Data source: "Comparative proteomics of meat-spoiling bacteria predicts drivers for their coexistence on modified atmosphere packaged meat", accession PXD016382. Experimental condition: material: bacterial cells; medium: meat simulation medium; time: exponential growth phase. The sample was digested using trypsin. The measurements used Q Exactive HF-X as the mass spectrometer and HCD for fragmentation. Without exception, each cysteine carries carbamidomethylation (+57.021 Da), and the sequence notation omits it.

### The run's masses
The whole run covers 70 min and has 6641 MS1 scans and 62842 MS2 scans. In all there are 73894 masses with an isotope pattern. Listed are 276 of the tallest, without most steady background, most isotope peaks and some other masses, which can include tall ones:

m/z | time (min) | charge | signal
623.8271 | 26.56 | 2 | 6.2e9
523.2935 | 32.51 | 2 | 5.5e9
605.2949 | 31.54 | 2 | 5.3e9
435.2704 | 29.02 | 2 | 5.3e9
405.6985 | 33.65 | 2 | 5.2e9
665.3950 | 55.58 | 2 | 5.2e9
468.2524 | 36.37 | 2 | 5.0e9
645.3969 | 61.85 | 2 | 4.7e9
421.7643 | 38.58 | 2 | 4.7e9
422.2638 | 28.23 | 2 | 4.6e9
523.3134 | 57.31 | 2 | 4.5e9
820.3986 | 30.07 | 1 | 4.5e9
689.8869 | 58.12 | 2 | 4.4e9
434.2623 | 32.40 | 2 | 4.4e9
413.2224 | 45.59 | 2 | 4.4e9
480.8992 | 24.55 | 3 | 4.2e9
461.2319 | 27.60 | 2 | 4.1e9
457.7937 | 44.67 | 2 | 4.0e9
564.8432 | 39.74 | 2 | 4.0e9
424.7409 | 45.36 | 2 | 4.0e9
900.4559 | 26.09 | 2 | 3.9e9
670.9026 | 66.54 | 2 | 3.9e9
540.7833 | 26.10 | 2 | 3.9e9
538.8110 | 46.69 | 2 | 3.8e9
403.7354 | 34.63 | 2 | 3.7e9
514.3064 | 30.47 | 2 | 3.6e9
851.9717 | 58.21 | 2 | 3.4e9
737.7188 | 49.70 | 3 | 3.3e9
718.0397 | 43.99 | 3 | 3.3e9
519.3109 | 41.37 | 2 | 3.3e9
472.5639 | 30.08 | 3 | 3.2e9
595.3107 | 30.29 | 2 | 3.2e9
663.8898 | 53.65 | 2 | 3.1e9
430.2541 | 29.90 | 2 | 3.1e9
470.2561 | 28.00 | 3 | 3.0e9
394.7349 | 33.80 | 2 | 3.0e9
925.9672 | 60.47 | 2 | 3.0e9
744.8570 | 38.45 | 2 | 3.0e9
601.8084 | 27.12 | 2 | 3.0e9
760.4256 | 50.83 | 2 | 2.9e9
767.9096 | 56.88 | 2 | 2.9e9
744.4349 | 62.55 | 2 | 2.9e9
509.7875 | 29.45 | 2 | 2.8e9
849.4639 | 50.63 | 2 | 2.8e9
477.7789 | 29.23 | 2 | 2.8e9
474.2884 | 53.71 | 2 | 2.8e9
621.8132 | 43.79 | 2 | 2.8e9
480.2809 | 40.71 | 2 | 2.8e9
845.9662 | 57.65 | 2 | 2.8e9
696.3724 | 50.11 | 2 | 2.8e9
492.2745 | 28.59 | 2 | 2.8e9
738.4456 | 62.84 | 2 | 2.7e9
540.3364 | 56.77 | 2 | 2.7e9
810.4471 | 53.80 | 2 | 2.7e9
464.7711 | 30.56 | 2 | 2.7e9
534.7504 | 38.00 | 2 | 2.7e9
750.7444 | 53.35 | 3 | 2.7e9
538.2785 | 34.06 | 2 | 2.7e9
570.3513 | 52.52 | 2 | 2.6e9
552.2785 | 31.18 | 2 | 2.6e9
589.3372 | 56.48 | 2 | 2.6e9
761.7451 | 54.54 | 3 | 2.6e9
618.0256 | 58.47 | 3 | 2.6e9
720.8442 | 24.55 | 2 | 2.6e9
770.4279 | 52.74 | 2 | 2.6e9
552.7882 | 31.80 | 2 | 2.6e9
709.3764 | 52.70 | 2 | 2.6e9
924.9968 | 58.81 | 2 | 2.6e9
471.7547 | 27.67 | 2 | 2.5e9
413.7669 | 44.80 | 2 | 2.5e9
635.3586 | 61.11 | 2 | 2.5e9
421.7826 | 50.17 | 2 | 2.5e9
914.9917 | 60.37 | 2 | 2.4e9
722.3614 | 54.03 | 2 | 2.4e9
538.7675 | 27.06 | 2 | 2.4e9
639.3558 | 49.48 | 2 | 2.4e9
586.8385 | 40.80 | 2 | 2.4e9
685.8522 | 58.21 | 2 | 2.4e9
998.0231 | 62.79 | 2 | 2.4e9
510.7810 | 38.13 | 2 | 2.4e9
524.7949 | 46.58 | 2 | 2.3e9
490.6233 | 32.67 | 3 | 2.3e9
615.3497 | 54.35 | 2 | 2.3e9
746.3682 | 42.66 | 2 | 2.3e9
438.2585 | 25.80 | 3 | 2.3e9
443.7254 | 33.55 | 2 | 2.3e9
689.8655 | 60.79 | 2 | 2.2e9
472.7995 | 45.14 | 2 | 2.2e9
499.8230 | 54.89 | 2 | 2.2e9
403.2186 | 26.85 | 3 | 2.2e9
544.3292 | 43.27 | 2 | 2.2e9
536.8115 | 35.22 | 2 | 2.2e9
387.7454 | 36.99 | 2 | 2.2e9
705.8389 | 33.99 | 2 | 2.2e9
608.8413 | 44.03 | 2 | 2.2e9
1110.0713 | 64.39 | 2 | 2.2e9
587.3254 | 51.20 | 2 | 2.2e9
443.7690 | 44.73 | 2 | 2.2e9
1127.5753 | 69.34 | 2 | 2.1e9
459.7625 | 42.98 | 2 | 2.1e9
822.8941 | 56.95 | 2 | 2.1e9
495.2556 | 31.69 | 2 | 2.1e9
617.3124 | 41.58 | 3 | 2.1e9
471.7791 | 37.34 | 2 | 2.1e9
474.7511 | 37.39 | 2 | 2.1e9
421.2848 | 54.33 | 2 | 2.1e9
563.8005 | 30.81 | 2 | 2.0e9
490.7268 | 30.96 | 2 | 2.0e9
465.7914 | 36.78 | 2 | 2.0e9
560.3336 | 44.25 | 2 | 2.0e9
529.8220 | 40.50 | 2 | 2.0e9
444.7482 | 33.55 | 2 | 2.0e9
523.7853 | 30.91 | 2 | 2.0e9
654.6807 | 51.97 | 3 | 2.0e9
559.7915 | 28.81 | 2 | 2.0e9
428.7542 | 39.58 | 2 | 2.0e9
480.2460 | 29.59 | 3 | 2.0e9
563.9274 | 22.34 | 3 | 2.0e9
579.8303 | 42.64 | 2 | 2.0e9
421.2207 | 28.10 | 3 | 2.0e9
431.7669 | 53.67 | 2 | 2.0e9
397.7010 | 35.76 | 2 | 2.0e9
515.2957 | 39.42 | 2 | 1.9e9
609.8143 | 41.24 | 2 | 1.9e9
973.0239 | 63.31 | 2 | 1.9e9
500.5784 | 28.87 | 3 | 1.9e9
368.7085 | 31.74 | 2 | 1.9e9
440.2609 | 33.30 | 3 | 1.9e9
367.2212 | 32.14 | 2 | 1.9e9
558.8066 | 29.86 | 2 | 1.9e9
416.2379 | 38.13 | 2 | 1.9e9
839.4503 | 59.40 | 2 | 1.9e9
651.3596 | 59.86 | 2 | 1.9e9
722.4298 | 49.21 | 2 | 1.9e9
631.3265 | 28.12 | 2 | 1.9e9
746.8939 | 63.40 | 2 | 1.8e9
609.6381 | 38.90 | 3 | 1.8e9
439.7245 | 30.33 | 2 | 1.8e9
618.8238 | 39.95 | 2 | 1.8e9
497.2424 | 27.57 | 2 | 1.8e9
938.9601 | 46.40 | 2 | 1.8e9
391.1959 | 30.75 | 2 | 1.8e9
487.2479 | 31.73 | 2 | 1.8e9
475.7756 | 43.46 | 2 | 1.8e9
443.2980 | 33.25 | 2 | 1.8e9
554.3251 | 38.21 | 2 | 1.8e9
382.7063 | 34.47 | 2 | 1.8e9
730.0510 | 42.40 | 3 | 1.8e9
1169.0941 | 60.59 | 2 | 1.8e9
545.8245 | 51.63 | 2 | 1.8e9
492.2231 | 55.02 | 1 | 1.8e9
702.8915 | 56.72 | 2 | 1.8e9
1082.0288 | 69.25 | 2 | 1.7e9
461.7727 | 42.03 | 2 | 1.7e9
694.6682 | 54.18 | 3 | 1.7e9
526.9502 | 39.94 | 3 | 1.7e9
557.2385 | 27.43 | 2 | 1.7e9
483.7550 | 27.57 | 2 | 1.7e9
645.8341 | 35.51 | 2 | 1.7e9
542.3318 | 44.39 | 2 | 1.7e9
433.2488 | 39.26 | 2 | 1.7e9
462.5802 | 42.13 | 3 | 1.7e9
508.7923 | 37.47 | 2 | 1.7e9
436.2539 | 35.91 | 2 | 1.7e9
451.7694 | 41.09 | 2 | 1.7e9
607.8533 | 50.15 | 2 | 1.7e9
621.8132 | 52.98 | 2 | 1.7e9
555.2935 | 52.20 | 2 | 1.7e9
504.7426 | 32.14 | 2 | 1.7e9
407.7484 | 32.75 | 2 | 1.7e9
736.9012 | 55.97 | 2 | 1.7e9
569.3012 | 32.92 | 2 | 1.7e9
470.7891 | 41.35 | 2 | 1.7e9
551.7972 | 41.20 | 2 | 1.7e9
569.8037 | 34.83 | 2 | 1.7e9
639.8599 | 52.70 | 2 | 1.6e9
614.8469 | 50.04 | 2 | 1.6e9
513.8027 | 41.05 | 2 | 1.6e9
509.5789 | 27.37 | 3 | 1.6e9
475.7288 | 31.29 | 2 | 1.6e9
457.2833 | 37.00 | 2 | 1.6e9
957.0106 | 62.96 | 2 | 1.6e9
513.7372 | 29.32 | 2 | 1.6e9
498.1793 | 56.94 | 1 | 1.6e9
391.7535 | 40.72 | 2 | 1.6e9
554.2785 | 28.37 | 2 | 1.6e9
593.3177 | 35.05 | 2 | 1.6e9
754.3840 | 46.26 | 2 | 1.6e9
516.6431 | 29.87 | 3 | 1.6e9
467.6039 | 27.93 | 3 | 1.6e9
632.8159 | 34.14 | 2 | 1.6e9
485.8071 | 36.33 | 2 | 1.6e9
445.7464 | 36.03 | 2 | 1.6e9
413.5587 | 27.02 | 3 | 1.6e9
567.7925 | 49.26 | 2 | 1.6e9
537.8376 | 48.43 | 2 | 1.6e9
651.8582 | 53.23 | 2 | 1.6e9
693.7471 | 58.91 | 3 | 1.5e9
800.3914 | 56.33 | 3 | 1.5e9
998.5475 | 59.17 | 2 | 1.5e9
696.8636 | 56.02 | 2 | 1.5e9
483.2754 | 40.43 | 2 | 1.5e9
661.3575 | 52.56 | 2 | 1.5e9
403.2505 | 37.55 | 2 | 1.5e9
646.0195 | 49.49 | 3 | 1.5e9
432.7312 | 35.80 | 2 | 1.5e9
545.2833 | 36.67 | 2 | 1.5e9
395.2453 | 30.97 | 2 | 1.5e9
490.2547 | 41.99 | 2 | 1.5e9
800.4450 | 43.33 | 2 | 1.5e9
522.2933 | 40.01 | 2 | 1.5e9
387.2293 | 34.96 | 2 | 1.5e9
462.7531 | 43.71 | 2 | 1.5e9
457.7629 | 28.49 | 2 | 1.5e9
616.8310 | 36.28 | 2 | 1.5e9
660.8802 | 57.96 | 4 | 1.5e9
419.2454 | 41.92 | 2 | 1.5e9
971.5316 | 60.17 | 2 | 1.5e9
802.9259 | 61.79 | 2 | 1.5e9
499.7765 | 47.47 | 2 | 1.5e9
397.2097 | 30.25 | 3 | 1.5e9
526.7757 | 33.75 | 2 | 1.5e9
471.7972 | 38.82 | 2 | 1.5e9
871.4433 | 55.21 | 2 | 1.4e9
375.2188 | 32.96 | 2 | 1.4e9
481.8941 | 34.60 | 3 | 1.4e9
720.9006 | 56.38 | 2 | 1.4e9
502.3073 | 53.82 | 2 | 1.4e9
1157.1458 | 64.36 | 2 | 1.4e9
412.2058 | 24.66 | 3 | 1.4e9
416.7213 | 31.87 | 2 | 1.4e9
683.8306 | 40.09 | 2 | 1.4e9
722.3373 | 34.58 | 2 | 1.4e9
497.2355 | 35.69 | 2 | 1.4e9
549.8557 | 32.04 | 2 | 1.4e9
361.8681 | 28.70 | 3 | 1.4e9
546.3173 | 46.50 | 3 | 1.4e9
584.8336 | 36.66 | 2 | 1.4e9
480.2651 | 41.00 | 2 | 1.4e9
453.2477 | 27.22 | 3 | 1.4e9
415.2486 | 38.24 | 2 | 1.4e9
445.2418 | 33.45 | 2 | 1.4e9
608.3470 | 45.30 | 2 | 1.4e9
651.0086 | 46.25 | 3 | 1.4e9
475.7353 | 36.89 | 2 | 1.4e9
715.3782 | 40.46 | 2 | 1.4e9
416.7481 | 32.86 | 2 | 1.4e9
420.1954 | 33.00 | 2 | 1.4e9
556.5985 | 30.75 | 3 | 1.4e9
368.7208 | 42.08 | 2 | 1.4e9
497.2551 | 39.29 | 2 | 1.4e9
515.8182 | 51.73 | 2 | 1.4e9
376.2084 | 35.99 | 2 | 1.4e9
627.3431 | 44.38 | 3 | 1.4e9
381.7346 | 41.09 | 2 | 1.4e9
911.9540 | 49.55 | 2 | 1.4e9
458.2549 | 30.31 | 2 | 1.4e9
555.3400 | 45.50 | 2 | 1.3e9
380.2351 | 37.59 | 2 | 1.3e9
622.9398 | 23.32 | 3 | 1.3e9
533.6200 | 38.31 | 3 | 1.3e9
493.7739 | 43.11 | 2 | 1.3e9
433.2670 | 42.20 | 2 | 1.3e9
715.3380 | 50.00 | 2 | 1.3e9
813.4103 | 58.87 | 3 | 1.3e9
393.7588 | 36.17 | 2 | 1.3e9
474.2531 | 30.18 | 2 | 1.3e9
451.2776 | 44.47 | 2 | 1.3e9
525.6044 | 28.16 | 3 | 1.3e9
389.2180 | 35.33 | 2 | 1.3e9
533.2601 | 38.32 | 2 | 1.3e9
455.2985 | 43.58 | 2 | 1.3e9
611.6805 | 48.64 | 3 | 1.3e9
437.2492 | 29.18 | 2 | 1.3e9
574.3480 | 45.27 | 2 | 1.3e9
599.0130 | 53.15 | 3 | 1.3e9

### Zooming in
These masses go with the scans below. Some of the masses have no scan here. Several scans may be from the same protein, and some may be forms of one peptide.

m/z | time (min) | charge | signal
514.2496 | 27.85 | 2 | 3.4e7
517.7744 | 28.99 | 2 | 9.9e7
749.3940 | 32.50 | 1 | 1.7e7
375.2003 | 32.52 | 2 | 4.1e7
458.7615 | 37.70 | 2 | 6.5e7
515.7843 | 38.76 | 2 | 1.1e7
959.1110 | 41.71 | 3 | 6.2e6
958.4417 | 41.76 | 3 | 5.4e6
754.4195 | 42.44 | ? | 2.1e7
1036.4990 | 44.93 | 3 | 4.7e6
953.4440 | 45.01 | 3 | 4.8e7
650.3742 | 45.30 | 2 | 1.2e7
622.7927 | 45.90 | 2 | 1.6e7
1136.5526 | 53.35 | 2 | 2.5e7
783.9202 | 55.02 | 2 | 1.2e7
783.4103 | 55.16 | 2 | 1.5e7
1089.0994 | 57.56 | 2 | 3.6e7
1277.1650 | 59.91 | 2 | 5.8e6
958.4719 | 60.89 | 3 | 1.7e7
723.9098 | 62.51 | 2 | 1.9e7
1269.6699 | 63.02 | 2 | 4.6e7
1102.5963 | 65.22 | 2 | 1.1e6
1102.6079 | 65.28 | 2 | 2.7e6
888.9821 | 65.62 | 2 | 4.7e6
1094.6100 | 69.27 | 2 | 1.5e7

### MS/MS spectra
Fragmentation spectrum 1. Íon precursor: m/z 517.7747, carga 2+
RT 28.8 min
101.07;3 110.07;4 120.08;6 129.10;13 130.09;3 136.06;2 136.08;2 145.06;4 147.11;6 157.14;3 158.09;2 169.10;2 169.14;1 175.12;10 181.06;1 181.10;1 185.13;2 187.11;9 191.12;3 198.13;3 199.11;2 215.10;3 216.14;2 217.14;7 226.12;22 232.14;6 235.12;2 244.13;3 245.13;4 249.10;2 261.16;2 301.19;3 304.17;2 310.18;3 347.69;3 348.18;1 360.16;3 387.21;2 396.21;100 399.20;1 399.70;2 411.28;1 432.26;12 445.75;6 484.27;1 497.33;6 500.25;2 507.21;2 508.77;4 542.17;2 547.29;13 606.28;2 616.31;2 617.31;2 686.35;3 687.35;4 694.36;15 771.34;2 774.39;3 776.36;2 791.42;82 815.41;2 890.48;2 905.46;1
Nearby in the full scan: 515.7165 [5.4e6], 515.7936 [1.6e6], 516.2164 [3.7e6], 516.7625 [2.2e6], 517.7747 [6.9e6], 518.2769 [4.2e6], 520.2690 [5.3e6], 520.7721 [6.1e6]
Proposed peptide: GSVPFDKER
Reliability: 99%
Source protein: 3-oxoacyl-[acyl-carrier-protein] synthase 2 (fabF, A0AAW9K1L4)
Marked peaks:
mz,ion
396.21,y6++
791.42,y6
226.12,b3-H2O
694.36,y5
547.29,y4
432.26,y3
175.12,y1
187.11,int(SV)
217.14,int(PF-CO)
445.75,y7++
120.08,immonium F
245.13,int(PF)
508.77,parent-H2O++
145.06,b2
774.39,y6-NH3
360.16,int(PFD)
244.13,b3
347.69,y5++
304.17,y2
387.21,y6-H2O++
216.14,a3
169.10,int(SV-H2O)
617.31,int(PFDKE)
890.48,y7
158.09,y1-NH3

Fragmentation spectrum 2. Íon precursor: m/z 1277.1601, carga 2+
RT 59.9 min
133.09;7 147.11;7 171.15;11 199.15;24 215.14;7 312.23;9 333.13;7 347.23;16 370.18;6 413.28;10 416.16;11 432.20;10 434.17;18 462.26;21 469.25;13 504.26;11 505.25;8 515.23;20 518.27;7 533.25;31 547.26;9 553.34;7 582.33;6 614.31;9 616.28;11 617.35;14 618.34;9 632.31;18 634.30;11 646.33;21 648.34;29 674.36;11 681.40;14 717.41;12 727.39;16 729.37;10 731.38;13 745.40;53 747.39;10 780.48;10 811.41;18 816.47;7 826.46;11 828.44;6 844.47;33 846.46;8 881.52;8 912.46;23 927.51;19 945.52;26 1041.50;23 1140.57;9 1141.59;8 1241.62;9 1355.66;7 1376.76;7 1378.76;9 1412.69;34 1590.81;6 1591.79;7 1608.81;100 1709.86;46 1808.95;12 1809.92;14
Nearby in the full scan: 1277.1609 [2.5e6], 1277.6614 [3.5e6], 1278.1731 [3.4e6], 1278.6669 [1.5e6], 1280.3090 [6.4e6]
Proposed peptide: VVITGM(ox)GAVTPVGNTVETYWDSLK
Reliability: 90%
Source protein: 3-oxoacyl-[acyl-carrier-protein] synthase 2 (fabF, A0AAW9K1L4)
Marked peaks:
mz,ion
1608.81,y14
745.40,b8
1709.86,y15
1412.69,y12
844.47,b9
648.34,y5
945.52,b10
199.15,b2
912.46,y7
1041.50,y8
462.26,y4
927.51,b10-H2O
811.41,y6
347.23,y3
727.39,b8-H2O
681.40,b8-CH4SO
617.35,b6
469.25,int(PVGNT)
717.41,a8
171.15,a2
674.36,b7
826.46,b9-H2O
413.28,b4
312.23,b3
1241.62,y10
1140.57,y9
881.52,b10-CH4SO
816.47,a9
1355.66,y11
147.11,y1
1591.79,y14-NH3
553.34,b6-CH4SO
215.14,int(IT)
333.13,int(GM(ox)GA)
1590.81,y14-H2O

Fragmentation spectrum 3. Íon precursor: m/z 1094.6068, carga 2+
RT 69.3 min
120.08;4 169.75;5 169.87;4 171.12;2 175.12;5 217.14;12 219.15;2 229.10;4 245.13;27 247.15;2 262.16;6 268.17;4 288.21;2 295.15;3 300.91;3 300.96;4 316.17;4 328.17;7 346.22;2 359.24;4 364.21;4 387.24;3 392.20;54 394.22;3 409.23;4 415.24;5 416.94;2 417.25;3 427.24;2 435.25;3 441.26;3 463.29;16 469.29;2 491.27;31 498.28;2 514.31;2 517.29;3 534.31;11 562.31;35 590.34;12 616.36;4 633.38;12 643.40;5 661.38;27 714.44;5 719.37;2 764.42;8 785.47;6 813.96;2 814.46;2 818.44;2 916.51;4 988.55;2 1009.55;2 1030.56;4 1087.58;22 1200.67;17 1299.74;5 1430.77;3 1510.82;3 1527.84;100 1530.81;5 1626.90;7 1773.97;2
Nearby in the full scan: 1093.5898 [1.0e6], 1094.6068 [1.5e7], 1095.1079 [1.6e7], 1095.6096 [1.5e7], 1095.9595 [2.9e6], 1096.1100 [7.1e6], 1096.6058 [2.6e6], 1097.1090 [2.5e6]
Proposed peptide: VAPFFVPMVIGNMAAGNIAIR
Reliability: 99%
Source protein: 3-oxoacyl-[acyl-carrier-protein] synthase 2 (fabF, A0AAW9K1L4)
Marked peaks:
mz,ion
1527.84,y15
392.20,int(PFF)
562.31,b5
491.27,int(PFFV)
245.13,int(PF)
661.38,b6
1087.58,y11
1200.67,y12
217.14,int(PF-CO)
633.38,a6
534.31,a5
764.42,y15++
1626.90,y16
328.17,int(VPM)
785.47,y8
643.40,y6
175.12,y1
714.44,y7
415.24,b4
1299.74,y13
1030.56,y10
316.17,int(APF)
359.24,y3
229.10,int(PM)
916.51,y9
268.17,b3
120.08,immonium F
1430.77,y14
441.26,int(PMVI)
394.22,int(FFV)
387.24,a4
1510.82,y15-NH3
295.15,int(FF)
498.28,int(PMVIG)
719.37,int(PFFVPM)
814.46,y16++ iso1
1009.55,y19++
1773.97,y17
427.24,int(VPMV)
247.15,int(FV)
171.12,b2
988.55,b9
288.21,y2
813.96,y16++
219.15,int(FV-CO)

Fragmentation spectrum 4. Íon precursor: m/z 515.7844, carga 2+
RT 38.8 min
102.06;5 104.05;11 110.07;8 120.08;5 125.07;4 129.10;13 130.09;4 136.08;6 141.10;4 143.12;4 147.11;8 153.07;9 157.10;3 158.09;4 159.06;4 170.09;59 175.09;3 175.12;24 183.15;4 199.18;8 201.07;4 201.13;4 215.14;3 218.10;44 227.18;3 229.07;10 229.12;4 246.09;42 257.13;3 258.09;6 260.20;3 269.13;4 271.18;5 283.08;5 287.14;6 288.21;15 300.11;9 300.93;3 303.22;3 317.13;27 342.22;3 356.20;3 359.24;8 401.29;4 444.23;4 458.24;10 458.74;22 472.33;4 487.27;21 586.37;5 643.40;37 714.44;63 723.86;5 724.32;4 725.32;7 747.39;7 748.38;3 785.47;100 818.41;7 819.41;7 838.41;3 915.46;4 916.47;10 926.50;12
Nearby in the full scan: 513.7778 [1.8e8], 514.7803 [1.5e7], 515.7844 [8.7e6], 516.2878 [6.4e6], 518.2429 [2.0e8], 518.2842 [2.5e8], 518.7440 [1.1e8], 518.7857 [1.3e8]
Against scan 3, the neutral mass is about 1157.64 Da lighter. The peaks in common include that scan's y1, y2, y3, y6, y7 and y8.
Proposed peptide: NMAAGNIAIR
Reliability: 99%
Source protein: 3-oxoacyl-[acyl-carrier-protein] synthase 2 (fabF, A0AAW9K1L4)
Marked peaks:
mz,ion
785.47,y8
714.44,y7
218.10,a2
246.09,b2
643.40,y6
317.13,b3
175.12,y1
288.21,y2
104.05,immonium M
229.07,b2-NH3
300.11,b3-NH3
359.24,y3
586.37,y5
271.18,y2-NH3
472.33,y4
158.09,y1-NH3
342.22,y3-NH3
356.20,int(AGNI)

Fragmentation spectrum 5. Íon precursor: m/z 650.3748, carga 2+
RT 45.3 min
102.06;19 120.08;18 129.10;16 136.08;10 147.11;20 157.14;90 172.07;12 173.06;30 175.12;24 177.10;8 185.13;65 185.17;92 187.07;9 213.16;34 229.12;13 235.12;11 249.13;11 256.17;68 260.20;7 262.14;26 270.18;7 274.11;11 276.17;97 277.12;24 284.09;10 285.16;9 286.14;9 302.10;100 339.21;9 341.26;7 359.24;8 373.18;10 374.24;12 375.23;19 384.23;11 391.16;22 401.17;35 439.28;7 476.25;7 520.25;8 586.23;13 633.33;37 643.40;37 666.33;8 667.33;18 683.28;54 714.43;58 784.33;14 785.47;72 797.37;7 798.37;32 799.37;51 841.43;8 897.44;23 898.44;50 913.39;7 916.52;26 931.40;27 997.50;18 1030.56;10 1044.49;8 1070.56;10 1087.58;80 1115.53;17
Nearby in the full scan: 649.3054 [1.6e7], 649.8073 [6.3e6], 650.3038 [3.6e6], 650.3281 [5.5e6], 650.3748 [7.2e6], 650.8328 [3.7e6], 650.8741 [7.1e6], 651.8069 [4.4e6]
Against scan 4, this peptide measures about 269.18 Da heavier. Recurring here: that scan's y1, y3, y6, y7 and y8.
Proposed peptide: VIGNMAAGNIAIR
Reliability: 99%
Source protein: 3-oxoacyl-[acyl-carrier-protein] synthase 2 (fabF, A0AAW9K1L4)
Marked peaks:
mz,ion
185.17,a2
1087.58,y11
785.47,y8
714.43,y7
643.40,y6
213.16,b2
916.52,y9
175.12,y1
384.23,b4
1030.56,y10
1070.56,y11-NH3
285.16,int(IGN)
359.24,y3
270.18,b3

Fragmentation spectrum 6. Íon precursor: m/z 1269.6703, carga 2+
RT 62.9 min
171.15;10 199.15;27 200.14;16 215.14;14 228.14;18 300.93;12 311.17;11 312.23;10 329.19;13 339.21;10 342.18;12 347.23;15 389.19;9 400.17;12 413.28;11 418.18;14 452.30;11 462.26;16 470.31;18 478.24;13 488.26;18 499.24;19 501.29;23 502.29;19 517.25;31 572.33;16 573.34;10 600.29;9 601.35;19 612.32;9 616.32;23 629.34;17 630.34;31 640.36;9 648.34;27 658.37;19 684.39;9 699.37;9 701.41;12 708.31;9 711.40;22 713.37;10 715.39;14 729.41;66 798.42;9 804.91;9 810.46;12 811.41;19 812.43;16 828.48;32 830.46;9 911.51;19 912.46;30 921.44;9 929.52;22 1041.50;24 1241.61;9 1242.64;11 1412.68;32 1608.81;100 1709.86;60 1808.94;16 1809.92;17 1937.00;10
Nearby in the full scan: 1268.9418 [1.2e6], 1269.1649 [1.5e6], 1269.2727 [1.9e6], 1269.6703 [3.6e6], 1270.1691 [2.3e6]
Proposed peptide: VVITGMGAVTPVGNTVETYWDSLK via the M+1 peak
Reliability: 99%
Source protein: 3-oxoacyl-[acyl-carrier-protein] synthase 2 (fabF, A0AAW9K1L4)
Marked peaks:
mz,ion
1608.81,y14
729.41,b8
1709.86,y15
1412.68,y12
828.48,b9
630.34,y5-H2O
912.46,y7
648.34,y5
199.15,b2
1041.50,y8
711.40,b8-H2O
929.52,b10
658.37,b7
911.51,b10-H2O
601.35,b6
811.41,y6
470.31,b5
228.14,int(GAV)
462.26,y4
1808.94,y16
347.23,y3
215.14,int(IT)
329.19,int(GAVT)
810.46,b9-H2O
701.41,a8
452.30,b5-H2O
413.28,b4
312.23,b3
1937.00,y18
171.15,a2
804.91,y14++
1241.61,y10
640.36,b7-H2O

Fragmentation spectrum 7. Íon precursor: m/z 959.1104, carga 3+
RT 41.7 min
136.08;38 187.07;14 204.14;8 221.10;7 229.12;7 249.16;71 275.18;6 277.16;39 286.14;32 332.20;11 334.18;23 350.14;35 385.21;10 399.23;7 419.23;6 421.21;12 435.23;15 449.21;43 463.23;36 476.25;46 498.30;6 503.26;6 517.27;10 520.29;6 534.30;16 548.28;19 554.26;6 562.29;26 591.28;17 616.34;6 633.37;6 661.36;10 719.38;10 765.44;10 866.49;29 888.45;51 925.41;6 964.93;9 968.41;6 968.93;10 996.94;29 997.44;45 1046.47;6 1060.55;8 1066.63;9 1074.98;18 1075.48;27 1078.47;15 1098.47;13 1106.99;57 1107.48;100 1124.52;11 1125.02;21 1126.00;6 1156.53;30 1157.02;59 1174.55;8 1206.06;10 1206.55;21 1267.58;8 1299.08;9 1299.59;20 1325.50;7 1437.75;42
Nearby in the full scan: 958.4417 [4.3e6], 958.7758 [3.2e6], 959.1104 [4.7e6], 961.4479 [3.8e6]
Proposed peptide: IYGEVVGYGSTCDAGHM(ox)TAPSIDGSGAGK via the M+2 peak
Reliability: 99%
Source protein: 3-oxoacyl-[acyl-carrier-protein] synthase 2 (fabF, A0AAW9K1L4)
Marked peaks:
mz,ion
1107.48,y23++ iso1
249.16,a2
1106.99,y23++
888.45,y10
476.25,y6
997.44,y21++ iso1
449.21,int(YGEV)
277.16,b2
136.08,immonium Y
463.23,b4
350.14,int(YGE)
286.14,int(GEV)
1156.53,y24++
996.94,y21++
1075.48,y23-CH4SO++ iso1
562.29,b5
334.18,b3
1125.02,y24-CH4SO++ iso1
1299.59,y27++ iso1
1074.98,y23-CH4SO++
591.28,y7
534.30,a5
435.23,a4
1078.47,y22++
187.07,int(GE)
1098.47,y23-NH3++
1124.52,y24-CH4SO++
332.20,y4
661.36,b6
385.21,int(GEVV)
964.93,y21-CH4SO++
1299.08,y27++
204.14,y2
1060.55,y12
229.12,int(EV)
221.10,int(YG)
419.23,y5
275.18,y3
1046.47,y22-CH4SO++
633.37,a6

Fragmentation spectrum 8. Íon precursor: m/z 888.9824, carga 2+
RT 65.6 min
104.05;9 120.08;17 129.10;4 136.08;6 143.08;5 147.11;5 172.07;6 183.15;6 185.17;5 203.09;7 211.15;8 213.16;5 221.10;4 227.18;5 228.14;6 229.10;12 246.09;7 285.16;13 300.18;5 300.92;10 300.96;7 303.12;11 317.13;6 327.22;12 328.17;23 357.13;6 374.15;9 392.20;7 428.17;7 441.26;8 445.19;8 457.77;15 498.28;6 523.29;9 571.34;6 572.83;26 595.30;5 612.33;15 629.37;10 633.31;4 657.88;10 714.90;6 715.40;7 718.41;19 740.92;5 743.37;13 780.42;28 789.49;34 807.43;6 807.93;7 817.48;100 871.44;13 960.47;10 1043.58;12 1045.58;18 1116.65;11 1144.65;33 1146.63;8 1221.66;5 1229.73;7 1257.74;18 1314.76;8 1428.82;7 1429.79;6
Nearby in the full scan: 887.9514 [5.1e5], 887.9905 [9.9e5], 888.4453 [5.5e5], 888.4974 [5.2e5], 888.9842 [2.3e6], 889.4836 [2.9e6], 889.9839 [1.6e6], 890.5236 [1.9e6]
Proposed peptide: RVAPFFVPMVIGNMAAG
Reliability: 99%
Source protein: 3-oxoacyl-[acyl-carrier-protein] synthase 2 (fabF, A0AAW9K1L4)
Marked peaks:
mz,ion
817.48,b7
789.49,a7
1144.65,b10
780.42,b14++
572.83,b10++
328.17,int(VPM)
718.41,b6
1045.58,b9
1257.74,b11
120.08,immonium F
457.77,b8++
612.33,int(PMVIGN)
285.16,int(IGN)
327.22,b3
229.10,int(PM)
303.12,int(GNM)
1116.65,a10
657.88,b12++
629.37,b11++
960.47,y10
523.29,b9++
374.15,int(GNMA)
104.05,immonium M
441.26,int(PMVI)
1314.76,b12
392.20,int(PFF)
715.40,b13++ iso1
246.09,int(NM)
807.93,b15-NH3++ iso1
203.09,int(MA)
1229.73,a11
807.43,b15-NH3++
172.07,int(GN)
498.28,int(PMVIG)
317.13,int(NMA)
571.34,b5
714.90,b13++
185.17,int(VI-CO)
213.16,int(VI)
143.08,int(AA)
633.31,y7

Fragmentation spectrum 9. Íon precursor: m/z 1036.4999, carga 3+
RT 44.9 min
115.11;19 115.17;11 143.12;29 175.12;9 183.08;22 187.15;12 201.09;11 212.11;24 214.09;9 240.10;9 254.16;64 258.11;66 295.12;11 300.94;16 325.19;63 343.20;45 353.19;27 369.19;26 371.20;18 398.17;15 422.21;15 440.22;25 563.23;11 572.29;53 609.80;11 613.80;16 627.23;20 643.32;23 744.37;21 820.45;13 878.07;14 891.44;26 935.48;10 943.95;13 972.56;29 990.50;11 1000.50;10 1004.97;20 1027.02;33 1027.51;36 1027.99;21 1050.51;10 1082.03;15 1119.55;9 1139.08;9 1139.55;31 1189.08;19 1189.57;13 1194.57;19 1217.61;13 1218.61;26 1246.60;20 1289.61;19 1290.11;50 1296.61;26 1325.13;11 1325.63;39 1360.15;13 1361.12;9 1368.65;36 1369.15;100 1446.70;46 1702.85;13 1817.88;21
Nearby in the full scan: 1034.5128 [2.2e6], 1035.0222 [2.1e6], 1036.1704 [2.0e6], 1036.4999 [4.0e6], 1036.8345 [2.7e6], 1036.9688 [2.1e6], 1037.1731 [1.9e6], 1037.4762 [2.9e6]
Proposed peptide: EAGISASDVDYINAHGTSTPAN(deam)DSAETTAIK
Reliability: 98%
Source protein: 3-oxoacyl-[acyl-carrier-protein] synthase 2 (fabF, A0AAW9K1L4)
Marked peaks:
mz,ion
1369.15,y27++
258.11,b3
1290.11,y25++
343.20,a4
1325.63,y26++
1139.55,y22++
353.19,b4-H2O
1218.61,y12
440.22,b5-H2O
183.08,b2-H2O
1246.60,y24++
1189.08,y23++
371.20,b4
1082.03,y21++
820.45,y8
943.95,y19++
1360.15,y27-H2O++
201.09,b2
609.80,y12++
935.48,y9
1000.50,y20++
1050.51,y10
240.10,b3-H2O

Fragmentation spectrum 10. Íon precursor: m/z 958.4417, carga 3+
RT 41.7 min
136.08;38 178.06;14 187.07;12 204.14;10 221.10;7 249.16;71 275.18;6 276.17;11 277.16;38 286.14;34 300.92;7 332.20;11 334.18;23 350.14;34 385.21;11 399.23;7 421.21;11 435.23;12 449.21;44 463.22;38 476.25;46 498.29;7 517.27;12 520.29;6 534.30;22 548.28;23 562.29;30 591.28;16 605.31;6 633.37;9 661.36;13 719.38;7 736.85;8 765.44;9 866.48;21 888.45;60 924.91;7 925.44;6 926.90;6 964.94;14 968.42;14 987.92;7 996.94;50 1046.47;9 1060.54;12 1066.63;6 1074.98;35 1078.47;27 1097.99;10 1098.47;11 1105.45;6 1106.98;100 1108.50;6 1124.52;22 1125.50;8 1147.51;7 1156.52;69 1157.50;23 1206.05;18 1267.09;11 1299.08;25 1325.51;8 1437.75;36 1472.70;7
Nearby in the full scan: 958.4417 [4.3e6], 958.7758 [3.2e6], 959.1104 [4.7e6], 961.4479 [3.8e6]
Proposed peptide: IYGEVVGYGSTCDAGHM(ox)TAPSIDGSGAGK
Reliability: 99%
Source protein: 3-oxoacyl-[acyl-carrier-protein] synthase 2 (fabF, A0AAW9K1L4)
Marked peaks:
mz,ion
1106.98,y23++
249.16,a2
1156.52,y24++
888.45,y10
996.94,y21++
476.25,y6
449.21,int(YGEV)
463.22,b4
277.16,b2
136.08,immonium Y
1074.98,y23-CH4SO++
286.14,int(GEV)
350.14,int(YGE)
562.29,b5
1078.47,y22++
1299.08,y27++
334.18,b3
1124.52,y24-CH4SO++
534.30,a5
1206.05,y25++
591.28,y7
964.94,y21-CH4SO++
968.42,y20++
661.36,b6
1060.54,y12
435.23,a4
187.07,int(GE)
1098.47,y23-NH3++
332.20,y4
385.21,int(GEVV)
1267.09,y27-CH4SO++
204.14,y2
633.37,a6
1046.47,y22-CH4SO++
736.85,y16++
987.92,y21-H2O++
221.10,int(YG)
1472.70,y16
1147.51,y24-H2O++
924.91,y19++
275.18,y3

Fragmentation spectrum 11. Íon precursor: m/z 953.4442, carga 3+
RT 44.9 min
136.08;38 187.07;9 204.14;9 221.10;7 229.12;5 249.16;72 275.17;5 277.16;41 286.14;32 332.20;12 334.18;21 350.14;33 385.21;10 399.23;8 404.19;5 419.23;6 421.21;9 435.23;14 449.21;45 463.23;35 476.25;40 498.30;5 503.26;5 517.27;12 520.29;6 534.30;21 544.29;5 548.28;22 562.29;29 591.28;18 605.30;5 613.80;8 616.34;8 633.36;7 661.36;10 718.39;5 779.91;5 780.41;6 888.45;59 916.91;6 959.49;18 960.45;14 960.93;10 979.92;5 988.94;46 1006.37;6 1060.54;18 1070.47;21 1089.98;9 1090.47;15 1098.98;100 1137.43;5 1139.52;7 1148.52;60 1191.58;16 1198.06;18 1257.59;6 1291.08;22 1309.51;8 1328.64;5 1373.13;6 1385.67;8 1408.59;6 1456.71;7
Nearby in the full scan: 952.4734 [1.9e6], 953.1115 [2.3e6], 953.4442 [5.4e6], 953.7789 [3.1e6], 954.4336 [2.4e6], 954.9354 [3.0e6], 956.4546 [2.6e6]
Proposed peptide: IYGEVVGYGSTCDAGHMTAPSIDGSGAGK via the M+1 peak
Reliability: 99%
Source protein: 3-oxoacyl-[acyl-carrier-protein] synthase 2 (fabF, A0AAW9K1L4)
Marked peaks:
mz,ion
1098.98,y23++
249.16,a2
1148.52,y24++
888.45,y10
988.94,y21++
449.21,int(YGEV)
277.16,b2
476.25,y6
136.08,immonium Y
463.23,b4
350.14,int(YGE)
286.14,int(GEV)
562.29,b5
1291.08,y27++
1070.47,y22++
534.30,a5
334.18,b3
1198.06,y25++
591.28,y7
959.49,y11
1060.54,y12
1191.58,y13
1090.47,y23-NH3++
435.23,a4
332.20,y4
661.36,b6
385.21,int(GEVV)
204.14,y2
1089.98,y23-H2O++
187.07,int(GE)
1385.67,y15
221.10,int(YG)
633.36,a6
1139.52,y24-H2O++
1456.71,y16
419.23,y5
916.91,y19++
229.12,int(EV)
544.29,b5-H2O
718.39,b7
1328.64,y14
275.17,y3

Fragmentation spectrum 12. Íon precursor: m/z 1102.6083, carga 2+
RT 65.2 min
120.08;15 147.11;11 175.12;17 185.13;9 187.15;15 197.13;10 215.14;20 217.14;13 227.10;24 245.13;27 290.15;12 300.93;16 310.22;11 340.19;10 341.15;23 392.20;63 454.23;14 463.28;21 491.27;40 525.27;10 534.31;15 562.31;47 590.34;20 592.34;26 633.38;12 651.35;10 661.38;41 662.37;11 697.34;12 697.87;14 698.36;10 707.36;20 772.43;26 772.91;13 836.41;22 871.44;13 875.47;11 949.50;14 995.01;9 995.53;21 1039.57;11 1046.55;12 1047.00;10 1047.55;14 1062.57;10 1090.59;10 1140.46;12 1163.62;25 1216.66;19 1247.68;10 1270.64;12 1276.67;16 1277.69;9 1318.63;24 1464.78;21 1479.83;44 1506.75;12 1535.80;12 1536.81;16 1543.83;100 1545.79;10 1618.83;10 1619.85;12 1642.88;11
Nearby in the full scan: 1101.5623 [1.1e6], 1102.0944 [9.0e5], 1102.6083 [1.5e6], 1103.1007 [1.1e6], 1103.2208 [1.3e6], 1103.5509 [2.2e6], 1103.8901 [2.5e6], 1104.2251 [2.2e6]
Compared with scan 3, the neutral mass is about 16.00 Da heavier. Recurring here: that scan's b5, b6 and y1. Shifted by that mass, divided by the ion's charge: that scan's y10 to 1046.55, y12 to 1216.66, y15 to 1543.83, y15++ to 772.43, y16 to 1642.88.
Proposed peptide: VAPFFVPMVIGNM(ox)AAGNIAIR
Reliability: 90%
Source protein: 3-oxoacyl-[acyl-carrier-protein] synthase 2 (fabF, A0AAW9K1L4)
Marked peaks:
mz,ion
1543.83,y15
392.20,int(PFF)
562.31,b5
1479.83,y15-CH4SO
661.38,b6
491.27,int(PFFV)
772.43,y15++
1216.66,y12
175.12,y1
534.31,a5
120.08,immonium F
1047.55,y10 iso1
1046.55,y10
633.38,a6
1642.88,y16
1618.83,b16

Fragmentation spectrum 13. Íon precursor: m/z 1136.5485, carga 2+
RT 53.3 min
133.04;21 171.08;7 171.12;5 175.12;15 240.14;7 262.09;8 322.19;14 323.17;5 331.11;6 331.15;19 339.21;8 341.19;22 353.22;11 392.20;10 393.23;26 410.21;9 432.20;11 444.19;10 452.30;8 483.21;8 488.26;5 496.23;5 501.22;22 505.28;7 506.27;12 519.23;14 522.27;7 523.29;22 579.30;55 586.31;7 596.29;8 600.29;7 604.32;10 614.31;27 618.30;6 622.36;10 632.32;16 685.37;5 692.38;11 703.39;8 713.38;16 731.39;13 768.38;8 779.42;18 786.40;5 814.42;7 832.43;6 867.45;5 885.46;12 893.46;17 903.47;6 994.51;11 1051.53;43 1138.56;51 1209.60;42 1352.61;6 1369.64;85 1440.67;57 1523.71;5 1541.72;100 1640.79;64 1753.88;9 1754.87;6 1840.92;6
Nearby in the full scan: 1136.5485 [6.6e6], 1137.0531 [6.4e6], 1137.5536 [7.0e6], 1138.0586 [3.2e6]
Proposed peptide: GLCTSIVTACASGTNSIGEAFR
Reliability: 90%
Source protein: 3-oxoacyl-[acyl-carrier-protein] synthase 2 (fabF, A0AAW9K1L4)
Marked peaks:
mz,ion
1541.72,y15
1369.64,y13
1640.79,y16
1440.67,y14
579.30,y5
1138.56,y11
1051.53,y10
1209.60,y12
614.31,b6-H2O
393.23,y3
501.22,b5-H2O
133.04,immonium C(cam)
331.15,b3
779.42,y7
893.46,y8
632.32,b6
713.38,b7-H2O
175.12,y1
322.19,y2
519.23,b5
731.39,b7
885.46,b9-H2O
994.51,y9
432.20,b4
692.38,y6
604.32,a6
1753.88,y17
703.39,a7
262.09,int(CT)
814.42,b8-H2O
522.27,y4
832.43,b8
903.47,b9
1352.61,y13-NH3
1840.92,y18
171.12,b2
1523.71,y15-H2O

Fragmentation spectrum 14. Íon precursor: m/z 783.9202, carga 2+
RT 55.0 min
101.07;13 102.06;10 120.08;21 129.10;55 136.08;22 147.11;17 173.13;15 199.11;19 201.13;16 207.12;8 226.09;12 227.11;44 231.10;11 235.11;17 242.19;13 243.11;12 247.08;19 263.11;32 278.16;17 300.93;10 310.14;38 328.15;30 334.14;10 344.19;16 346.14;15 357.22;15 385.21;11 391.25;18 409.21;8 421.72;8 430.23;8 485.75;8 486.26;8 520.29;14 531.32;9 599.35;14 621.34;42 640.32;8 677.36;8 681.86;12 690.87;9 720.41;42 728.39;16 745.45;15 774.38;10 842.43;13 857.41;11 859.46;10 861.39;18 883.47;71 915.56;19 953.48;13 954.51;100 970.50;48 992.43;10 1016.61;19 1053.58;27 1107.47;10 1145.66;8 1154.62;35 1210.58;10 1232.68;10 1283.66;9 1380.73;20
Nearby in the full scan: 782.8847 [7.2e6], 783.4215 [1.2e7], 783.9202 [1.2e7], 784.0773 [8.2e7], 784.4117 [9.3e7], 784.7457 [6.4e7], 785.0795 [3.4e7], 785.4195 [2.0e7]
Proposed peptide: FDASETGITLAAELK via the M+1 peak
Reliability: 90%
Source protein: 3-oxoacyl-[acyl-carrier-protein] synthase 2 (fabF, A0AAW9K1L4)
Marked peaks:
mz,ion
129.10,y1-H2O
263.11,b2
120.08,immonium F
915.56,y9
1016.61,y10
147.11,y1
235.11,a2
745.45,y7
242.19,y2-H2O
334.14,b3
102.06,immonium E
1232.68,y12
531.32,y5
1145.66,y11

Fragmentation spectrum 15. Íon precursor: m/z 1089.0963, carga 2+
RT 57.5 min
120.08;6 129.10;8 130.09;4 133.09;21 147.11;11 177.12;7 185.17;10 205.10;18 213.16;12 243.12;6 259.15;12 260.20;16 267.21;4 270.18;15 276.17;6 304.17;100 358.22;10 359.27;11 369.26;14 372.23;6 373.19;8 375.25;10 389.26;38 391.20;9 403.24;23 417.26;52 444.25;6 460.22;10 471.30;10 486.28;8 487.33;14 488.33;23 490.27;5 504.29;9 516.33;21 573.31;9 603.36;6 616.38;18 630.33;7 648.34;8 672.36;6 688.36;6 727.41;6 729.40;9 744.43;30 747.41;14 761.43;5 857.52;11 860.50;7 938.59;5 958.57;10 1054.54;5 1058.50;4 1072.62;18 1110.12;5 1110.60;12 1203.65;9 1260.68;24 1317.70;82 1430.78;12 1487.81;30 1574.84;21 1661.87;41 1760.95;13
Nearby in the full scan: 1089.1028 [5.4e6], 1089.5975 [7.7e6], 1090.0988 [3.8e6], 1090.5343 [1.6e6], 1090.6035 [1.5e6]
Proposed peptide: FGVIVSSGIGGMNTIQEQVIK
Reliability: 99%
Source protein: 3-oxoacyl-[acyl-carrier-protein] synthase 2 (fabF, A0AAW9K1L4)
Marked peaks:
mz,ion
304.17,b3
1317.70,y12
417.26,b4
1661.87,y16
389.26,a4
1487.81,y14
744.43,y6
1260.68,y11
488.33,a5
516.33,b5
1574.84,y15
205.10,b2
1072.62,y9
616.38,y5
260.20,y2
270.18,int(GVI)
747.41,b8
369.26,int(GVIV)
487.33,y4
1760.95,y17
1430.78,y13
213.16,int(VI)
147.11,y1
359.27,y3
857.52,y7
185.17,int(VI-CO)
958.57,y8
729.40,b8-H2O
1203.65,y10
129.10,y1-H2O
860.50,b9
727.41,y6-NH3
120.08,immonium F
276.17,a3
130.09,y1-NH3

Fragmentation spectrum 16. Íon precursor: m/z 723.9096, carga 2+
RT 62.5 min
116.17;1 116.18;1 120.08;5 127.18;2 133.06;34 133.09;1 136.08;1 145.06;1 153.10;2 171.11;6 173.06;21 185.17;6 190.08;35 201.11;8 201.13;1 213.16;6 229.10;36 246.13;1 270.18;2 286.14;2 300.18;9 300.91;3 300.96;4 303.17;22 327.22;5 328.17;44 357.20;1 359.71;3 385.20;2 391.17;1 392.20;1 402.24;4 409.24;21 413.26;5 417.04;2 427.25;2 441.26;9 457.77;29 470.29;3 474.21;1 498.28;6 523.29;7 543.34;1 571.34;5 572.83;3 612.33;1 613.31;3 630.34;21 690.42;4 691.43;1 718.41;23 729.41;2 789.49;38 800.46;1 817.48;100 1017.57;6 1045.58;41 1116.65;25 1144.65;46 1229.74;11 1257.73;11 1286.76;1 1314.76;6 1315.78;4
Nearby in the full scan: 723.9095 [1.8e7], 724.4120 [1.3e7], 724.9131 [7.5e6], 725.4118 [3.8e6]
Relative to scan 8, this peptide measures about 330.15 Da lighter. The peaks in common include that scan's b7, b8++, b9, b9++, b10, b10++, b11 and b12. Moved by the same mass: that scan's y7 to 303.17 (y3 here), y10 to 630.34 (y6 here).
Proposed peptide: RVAPFFVPMVIGN
Reliability: 99%
Source protein: 3-oxoacyl-[acyl-carrier-protein] synthase 2 (fabF, A0AAW9K1L4)
Marked peaks:
mz,ion
817.48,b7
1144.65,b10
328.17,int(VPM)
1045.58,b9
789.49,a7
229.10,int(PM)
190.08,y2
133.06,y1
457.77,b8++
1116.65,a10
718.41,b6
303.17,y3
173.06,y2-NH3
409.24,b7++
630.34,y6
1257.73,b11
1229.74,a11
441.26,int(PMVI)
201.11,int(PM-CO)
523.29,b9++
1314.76,b12
185.17,int(VI-CO)
213.16,int(VI)
171.11,int(VA)
498.28,int(PMVIG)
571.34,b5
120.08,immonium F
327.22,b3
402.24,y4
690.42,a6
613.31,y6-NH3
359.71,b6++
572.83,b10++
270.18,int(VIG)
427.25,int(VPMV)
286.14,y3-NH3
729.41,y7
392.20,int(PFF)
800.46,b7-NH3
543.34,a5
1286.76,a12

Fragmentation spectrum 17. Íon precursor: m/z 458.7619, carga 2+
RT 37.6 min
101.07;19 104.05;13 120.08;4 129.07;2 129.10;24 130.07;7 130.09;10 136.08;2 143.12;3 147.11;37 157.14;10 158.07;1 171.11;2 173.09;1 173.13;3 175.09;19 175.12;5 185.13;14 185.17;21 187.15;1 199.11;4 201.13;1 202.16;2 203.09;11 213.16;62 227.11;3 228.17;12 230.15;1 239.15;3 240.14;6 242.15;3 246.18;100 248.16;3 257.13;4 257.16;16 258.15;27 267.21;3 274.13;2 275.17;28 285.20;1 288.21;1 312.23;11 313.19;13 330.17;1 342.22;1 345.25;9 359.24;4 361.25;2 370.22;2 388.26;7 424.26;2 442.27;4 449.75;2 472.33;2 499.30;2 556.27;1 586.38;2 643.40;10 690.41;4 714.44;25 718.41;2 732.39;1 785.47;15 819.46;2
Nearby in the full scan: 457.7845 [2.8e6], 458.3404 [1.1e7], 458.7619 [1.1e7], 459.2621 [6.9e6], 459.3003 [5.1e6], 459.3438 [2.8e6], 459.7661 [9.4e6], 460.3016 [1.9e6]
Relative to scan 4, this peptide measures about 114.04 Da lighter. The peaks in common include that scan's y1, y2, y3, y4, y5, y6, y7 and y8. Shifted by that mass: scan 4's b3 to 203.09 (b2 here).
Proposed peptide: MAAGNIAIR
Reliability: 99%
Source protein: 3-oxoacyl-[acyl-carrier-protein] synthase 2 (fabF, A0AAW9K1L4)
Marked peaks:
mz,ion
714.44,y7
175.09,a2
785.47,y8
104.05,immonium M
203.09,b2
643.40,y6
175.12,y1
359.24,y3
472.33,y4
274.13,b3
586.38,y5
449.75,parent-H2O++
342.22,y3-NH3
288.21,y2

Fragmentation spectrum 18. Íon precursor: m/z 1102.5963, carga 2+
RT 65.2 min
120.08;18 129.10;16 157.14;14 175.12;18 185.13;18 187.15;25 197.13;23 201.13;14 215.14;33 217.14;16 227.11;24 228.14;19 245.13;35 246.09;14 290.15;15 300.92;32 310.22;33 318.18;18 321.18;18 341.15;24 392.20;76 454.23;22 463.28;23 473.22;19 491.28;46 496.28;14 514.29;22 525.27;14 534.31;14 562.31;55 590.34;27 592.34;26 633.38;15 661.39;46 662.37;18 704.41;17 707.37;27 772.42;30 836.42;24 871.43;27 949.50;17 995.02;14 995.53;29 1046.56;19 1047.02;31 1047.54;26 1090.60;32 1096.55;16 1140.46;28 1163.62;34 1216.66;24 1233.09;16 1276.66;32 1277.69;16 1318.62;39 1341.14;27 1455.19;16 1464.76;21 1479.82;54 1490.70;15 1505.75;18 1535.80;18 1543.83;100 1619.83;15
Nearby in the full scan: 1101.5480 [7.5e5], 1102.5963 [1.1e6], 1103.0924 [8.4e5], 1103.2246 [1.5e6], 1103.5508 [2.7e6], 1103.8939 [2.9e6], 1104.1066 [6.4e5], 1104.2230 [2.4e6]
Proposed peptide: LTPENLAGMITLIEDGTISSK via the M+1 peak
Reliability: 90%
Source protein: Aspartyl/glutamyl-tRNA(Asn/Gln) amidotransferase subunit B (gatB, A0AAW9JTS0)
Marked peaks:
mz,ion
1163.62,y11
215.14,b2
995.53,y19++ iso1
707.37,y7
592.34,y6
187.15,a2
836.42,y8
197.13,b2-H2O
1464.76,y14
321.18,y3
1535.80,y15
949.50,y9
129.10,y1-H2O
995.02,y19++

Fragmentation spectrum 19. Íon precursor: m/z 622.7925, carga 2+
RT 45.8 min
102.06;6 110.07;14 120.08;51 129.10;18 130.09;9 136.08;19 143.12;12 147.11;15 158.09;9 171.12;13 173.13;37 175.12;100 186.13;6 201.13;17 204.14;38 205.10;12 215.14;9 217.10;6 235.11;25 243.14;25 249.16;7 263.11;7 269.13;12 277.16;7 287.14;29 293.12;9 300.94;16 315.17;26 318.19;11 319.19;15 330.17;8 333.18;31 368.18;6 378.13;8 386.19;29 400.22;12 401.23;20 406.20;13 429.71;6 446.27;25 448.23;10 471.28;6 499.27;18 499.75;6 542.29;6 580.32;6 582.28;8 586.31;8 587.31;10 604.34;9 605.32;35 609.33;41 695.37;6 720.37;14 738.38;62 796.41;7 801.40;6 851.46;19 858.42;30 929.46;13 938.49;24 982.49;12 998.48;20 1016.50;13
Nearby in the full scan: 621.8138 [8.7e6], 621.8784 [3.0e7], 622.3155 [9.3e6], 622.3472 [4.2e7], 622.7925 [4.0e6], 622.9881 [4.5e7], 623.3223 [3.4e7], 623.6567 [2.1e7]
Proposed peptide: DFDATLYM(ox)PR
Reliability: 99%
Source protein: 3-oxoacyl-[acyl-carrier-protein] synthase 2 (fabF, A0AAW9K1L4)
Marked peaks:
mz,ion
175.12,y1
120.08,immonium F
235.11,a2
136.08,immonium Y
982.49,y8
158.09,y1-NH3
378.13,b3
582.28,y4
796.41,y6
263.11,b2
695.37,y5
Likely interfering peptide: FTHISTGGGASLEYLEGK/3 at m/z 622.99, with y1 147.11, y2 204.14, y3 333.18, b3 386.19, y4 446.27, b4 499.27, b5 586.31, y5 609.33, y6 738.38, b8 801.40, y7 851.46, b9 858.42, b10 929.46, y8 938.49, b11 1016.50

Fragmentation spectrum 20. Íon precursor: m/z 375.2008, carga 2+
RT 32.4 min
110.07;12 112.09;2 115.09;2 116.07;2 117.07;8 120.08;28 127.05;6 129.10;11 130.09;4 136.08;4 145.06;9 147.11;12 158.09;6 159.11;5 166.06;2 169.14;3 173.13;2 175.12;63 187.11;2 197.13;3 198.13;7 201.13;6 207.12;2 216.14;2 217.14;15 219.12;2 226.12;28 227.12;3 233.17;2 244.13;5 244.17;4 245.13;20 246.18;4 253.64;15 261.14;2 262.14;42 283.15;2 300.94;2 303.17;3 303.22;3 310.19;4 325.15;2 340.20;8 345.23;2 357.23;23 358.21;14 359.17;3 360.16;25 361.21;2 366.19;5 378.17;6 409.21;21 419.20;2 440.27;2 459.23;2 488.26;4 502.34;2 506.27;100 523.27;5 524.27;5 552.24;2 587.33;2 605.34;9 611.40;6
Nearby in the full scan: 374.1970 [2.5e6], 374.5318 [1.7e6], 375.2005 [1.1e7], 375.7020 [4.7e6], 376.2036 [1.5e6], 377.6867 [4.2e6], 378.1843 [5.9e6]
Against scan 1, the neutral mass is about 285.15 Da lighter. The peaks in common include scan 1's b2 and b3. Shifted by that mass, divided by the ion's charge: scan 1's y3 to 147.11 (y1 here), y4 to 262.14 (y2 here), y5 to 409.21 (y3 here), y6 to 506.27 (y4 here), y6++ to 253.64 (y4++ here).
Proposed peptide: GSVPFDK
Reliability: 98%
Source protein: 3-oxoacyl-[acyl-carrier-protein] synthase 2 (fabF, A0AAW9K1L4)
Marked peaks:
mz,ion
506.27,y4
262.14,y2
226.12,b3-H2O
120.08,immonium F
360.16,int(PFD)
409.21,y3
245.13,int(PF)
217.14,int(PF-CO)
253.64,y4++
147.11,y1
129.10,y1-H2O
145.06,b2
605.34,y5
117.07,a2
127.05,b2-H2O
244.13,b3
159.11,int(SV-CO)
366.19,parent-H2O++
488.26,b5
130.09,y1-NH3
197.13,int(VP)
169.14,int(VP-CO)
303.17,y5++
587.33,y5-H2O
187.11,int(SV)
216.14,a3
459.23,int(VPFD)

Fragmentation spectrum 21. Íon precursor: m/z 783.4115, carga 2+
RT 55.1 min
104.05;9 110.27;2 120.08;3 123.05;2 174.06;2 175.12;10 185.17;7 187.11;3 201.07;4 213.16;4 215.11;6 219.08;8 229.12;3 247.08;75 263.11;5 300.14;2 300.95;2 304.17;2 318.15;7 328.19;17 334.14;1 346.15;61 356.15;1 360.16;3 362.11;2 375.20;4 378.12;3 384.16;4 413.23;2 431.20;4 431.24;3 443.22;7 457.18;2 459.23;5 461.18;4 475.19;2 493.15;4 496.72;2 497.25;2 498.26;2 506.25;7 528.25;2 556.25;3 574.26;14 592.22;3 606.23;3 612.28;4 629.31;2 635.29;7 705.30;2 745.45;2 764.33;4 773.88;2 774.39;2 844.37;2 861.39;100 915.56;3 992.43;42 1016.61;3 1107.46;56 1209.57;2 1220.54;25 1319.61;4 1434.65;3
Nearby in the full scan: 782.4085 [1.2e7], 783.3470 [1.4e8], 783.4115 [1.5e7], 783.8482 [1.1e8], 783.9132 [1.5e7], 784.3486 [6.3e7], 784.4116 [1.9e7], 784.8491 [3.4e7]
Proposed peptide: FDASETGITLAAELK
Reliability: 90%
Source protein: 3-oxoacyl-[acyl-carrier-protein] synthase 2 (fabF, A0AAW9K1L4)
Marked peaks:
mz,ion
263.11,b2
1016.61,y10
120.08,immonium F
915.56,y9
745.45,y7
334.14,b3
Likely interfering peptide: MDVLDMPEEMAER/2 at m/z 783.35, with y1 175.12, b2 247.08, y2 304.17, b3 346.15, y3 375.20, b4 459.23, y4 506.25, b5 574.26, y5 635.29, b6 705.30, y6 764.33, y7 861.39, y8 992.43, y9 1107.46, y10 1220.54, y11 1319.61, y12 1434.65

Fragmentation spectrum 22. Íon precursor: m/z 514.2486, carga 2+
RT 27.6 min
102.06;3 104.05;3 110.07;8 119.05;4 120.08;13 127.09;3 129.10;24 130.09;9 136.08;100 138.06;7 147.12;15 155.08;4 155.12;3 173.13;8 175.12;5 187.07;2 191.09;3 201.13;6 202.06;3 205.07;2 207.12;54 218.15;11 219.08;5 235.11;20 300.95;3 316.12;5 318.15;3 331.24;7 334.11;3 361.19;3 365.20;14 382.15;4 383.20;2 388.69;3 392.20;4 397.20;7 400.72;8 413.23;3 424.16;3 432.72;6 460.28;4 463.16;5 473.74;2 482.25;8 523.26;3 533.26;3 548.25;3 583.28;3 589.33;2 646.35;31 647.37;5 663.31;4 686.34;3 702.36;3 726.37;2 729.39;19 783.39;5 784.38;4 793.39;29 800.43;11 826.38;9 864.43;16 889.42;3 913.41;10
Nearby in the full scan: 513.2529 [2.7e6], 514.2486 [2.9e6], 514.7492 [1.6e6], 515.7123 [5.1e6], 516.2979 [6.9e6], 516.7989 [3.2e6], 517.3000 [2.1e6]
Proposed peptide: YAM(ox)GEEIAK
Reliability: 99%
Source protein: 3-oxoacyl-[acyl-carrier-protein] synthase 2 (fabF, A0AAW9K1L4)
Marked peaks:
mz,ion
136.08,immonium Y
207.12,a2
646.35,y6
793.39,y7
129.10,y1-H2O
235.11,b2
729.39,y7-CH4SO
864.43,y8
147.12,y1
365.20,y7-CH4SO++
800.43,y8-CH4SO
218.15,y2
130.09,y1-NH3
400.72,y8-CH4SO++
482.25,parent-CH4SO++
331.24,y3
397.20,y7++
432.72,y8++
201.13,y2-NH3
219.08,int(AM(ox))
316.12,int(GEE)
463.16,int(M(ox)GEE)
382.15,b3
460.28,y4
104.05,immonium M
334.11,int(M(ox)GE)
318.15,b3-CH4SO
102.06,immonium E
388.69,y7-NH3++
191.09,int(AM(ox)-CO)
187.07,int(GE)
205.07,int(M(ox)G)
589.33,y5

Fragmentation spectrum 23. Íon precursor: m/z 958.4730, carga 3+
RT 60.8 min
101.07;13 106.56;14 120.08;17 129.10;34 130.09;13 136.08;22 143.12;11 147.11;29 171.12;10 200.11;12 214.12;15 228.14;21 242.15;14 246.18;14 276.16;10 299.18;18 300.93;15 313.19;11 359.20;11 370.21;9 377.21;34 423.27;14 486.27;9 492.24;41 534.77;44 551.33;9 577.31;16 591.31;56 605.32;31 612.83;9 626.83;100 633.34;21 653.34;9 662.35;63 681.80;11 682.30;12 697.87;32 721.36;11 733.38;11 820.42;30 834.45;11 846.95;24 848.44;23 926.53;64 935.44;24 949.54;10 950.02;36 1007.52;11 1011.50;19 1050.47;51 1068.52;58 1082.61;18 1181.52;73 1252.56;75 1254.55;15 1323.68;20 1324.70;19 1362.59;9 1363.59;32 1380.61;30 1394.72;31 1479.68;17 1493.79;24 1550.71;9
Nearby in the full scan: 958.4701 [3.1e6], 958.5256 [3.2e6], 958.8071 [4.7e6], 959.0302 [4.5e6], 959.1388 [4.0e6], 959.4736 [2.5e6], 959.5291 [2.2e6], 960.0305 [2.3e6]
Proposed peptide: RTDLFSQYGIAAAVQAMDDSQLDTEK
Reliability: 99%
Source protein: 3-oxoacyl-[acyl-carrier-protein] synthase 2 (fabF, A0AAW9K1L4)
Marked peaks:
mz,ion
626.83,b11++
1252.56,y11
1181.52,y10
662.35,b12++
1068.52,b9
591.31,b10++
1050.47,y9
534.77,b9++
492.24,y4
377.21,y3
129.10,y1-H2O
697.87,b13++
1363.59,y12-NH3
605.32,y5
1394.72,b13
820.42,y7
1380.61,y12
147.11,y1
935.44,y8
1493.79,b14
846.95,b16++
848.44,b7
136.08,immonium Y
228.14,int(VQ)
633.34,b5
1323.68,b12
1011.50,b8
299.18,int(AVQ)
1479.68,y13
120.08,immonium F
214.12,int(AAA)
242.15,int(QL)
101.07,immonium Q
130.09,y1-NH3
682.30,y12-NH3++
200.11,int(QA)
681.80,y12-H2O++
733.38,y6
143.12,int(GI-CO)
313.19,int(GIAA)
359.20,y3-H2O
171.12,int(GI)
276.16,y2
1550.71,y14
1362.59,y12-H2O
486.27,b4
653.34,b12-H2O++
370.21,int(AAVQ)
Likely interfering peptide: KYTAQEISAM(ox)ILQYLK/2 at m/z 958.53, with y3 423.27, y4 551.33, b6 721.36, b7 834.45, y9 1082.61

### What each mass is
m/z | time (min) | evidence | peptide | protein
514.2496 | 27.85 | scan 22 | YAM(ox)GEEIAK | fabF
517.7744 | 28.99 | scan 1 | GSVPFDKER | fabF
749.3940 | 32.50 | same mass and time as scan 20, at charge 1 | GSVPFDK | fabF
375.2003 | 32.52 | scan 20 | GSVPFDK | fabF
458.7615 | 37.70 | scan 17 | MAAGNIAIR | fabF
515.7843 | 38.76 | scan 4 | NMAAGNIAIR | fabF
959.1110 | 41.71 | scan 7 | IYGEVVGYGSTCDAGHM(ox)TAPSIDGSGAGK via the M+2 peak | fabF
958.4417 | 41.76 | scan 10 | IYGEVVGYGSTCDAGHM(ox)TAPSIDGSGAGK | fabF
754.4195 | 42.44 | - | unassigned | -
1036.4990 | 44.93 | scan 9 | EAGISASDVDYINAHGTSTPAN(deam)DSAETTAIK | fabF
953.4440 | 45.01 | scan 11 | IYGEVVGYGSTCDAGHMTAPSIDGSGAGK via the M+1 peak | fabF
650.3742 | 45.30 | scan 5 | VIGNMAAGNIAIR | fabF
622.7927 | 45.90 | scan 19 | DFDATLYM(ox)PR | fabF
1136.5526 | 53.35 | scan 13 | GLCTSIVTACASGTNSIGEAFR | fabF
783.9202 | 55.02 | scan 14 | FDASETGITLAAELK via the M+1 peak | fabF
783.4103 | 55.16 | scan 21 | FDASETGITLAAELK | fabF
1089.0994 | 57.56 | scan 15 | FGVIVSSGIGGMNTIQEQVIK | fabF
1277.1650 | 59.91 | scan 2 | VVITGM(ox)GAVTPVGNTVETYWDSLK | fabF
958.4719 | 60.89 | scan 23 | RTDLFSQYGIAAAVQAMDDSQLDTEK | fabF
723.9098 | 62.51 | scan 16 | RVAPFFVPMVIGN | fabF
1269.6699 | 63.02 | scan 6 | VVITGMGAVTPVGNTVETYWDSLK via the M+1 peak | fabF
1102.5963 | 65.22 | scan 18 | LTPENLAGMITLIEDGTISSK via the M+1 peak | gatB
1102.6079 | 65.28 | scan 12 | VAPFFVPMVIGNM(ox)AAGNIAIR | fabF
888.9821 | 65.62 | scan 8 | RVAPFFVPMVIGNMAAG | fabF
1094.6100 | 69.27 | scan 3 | VAPFFVPMVIGNMAAGNIAIR | fabF

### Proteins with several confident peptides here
- Scans 1, 2, 3, 4, 5, 6, 7, 8, 9, 10, 11, 12, 13, 14, 15, 16, 17, 19, 20, 21, 22 and 23: 17 peptides of 3-oxoacyl-[acyl-carrier-protein] synthase 2 (fabF, A0AAW9K1L4). These scans cover residues 4-27, 39-63, 68-93, 99-119, 127-148, 153-174, 216-224, 251-279 and 287-326 of its 414 residues.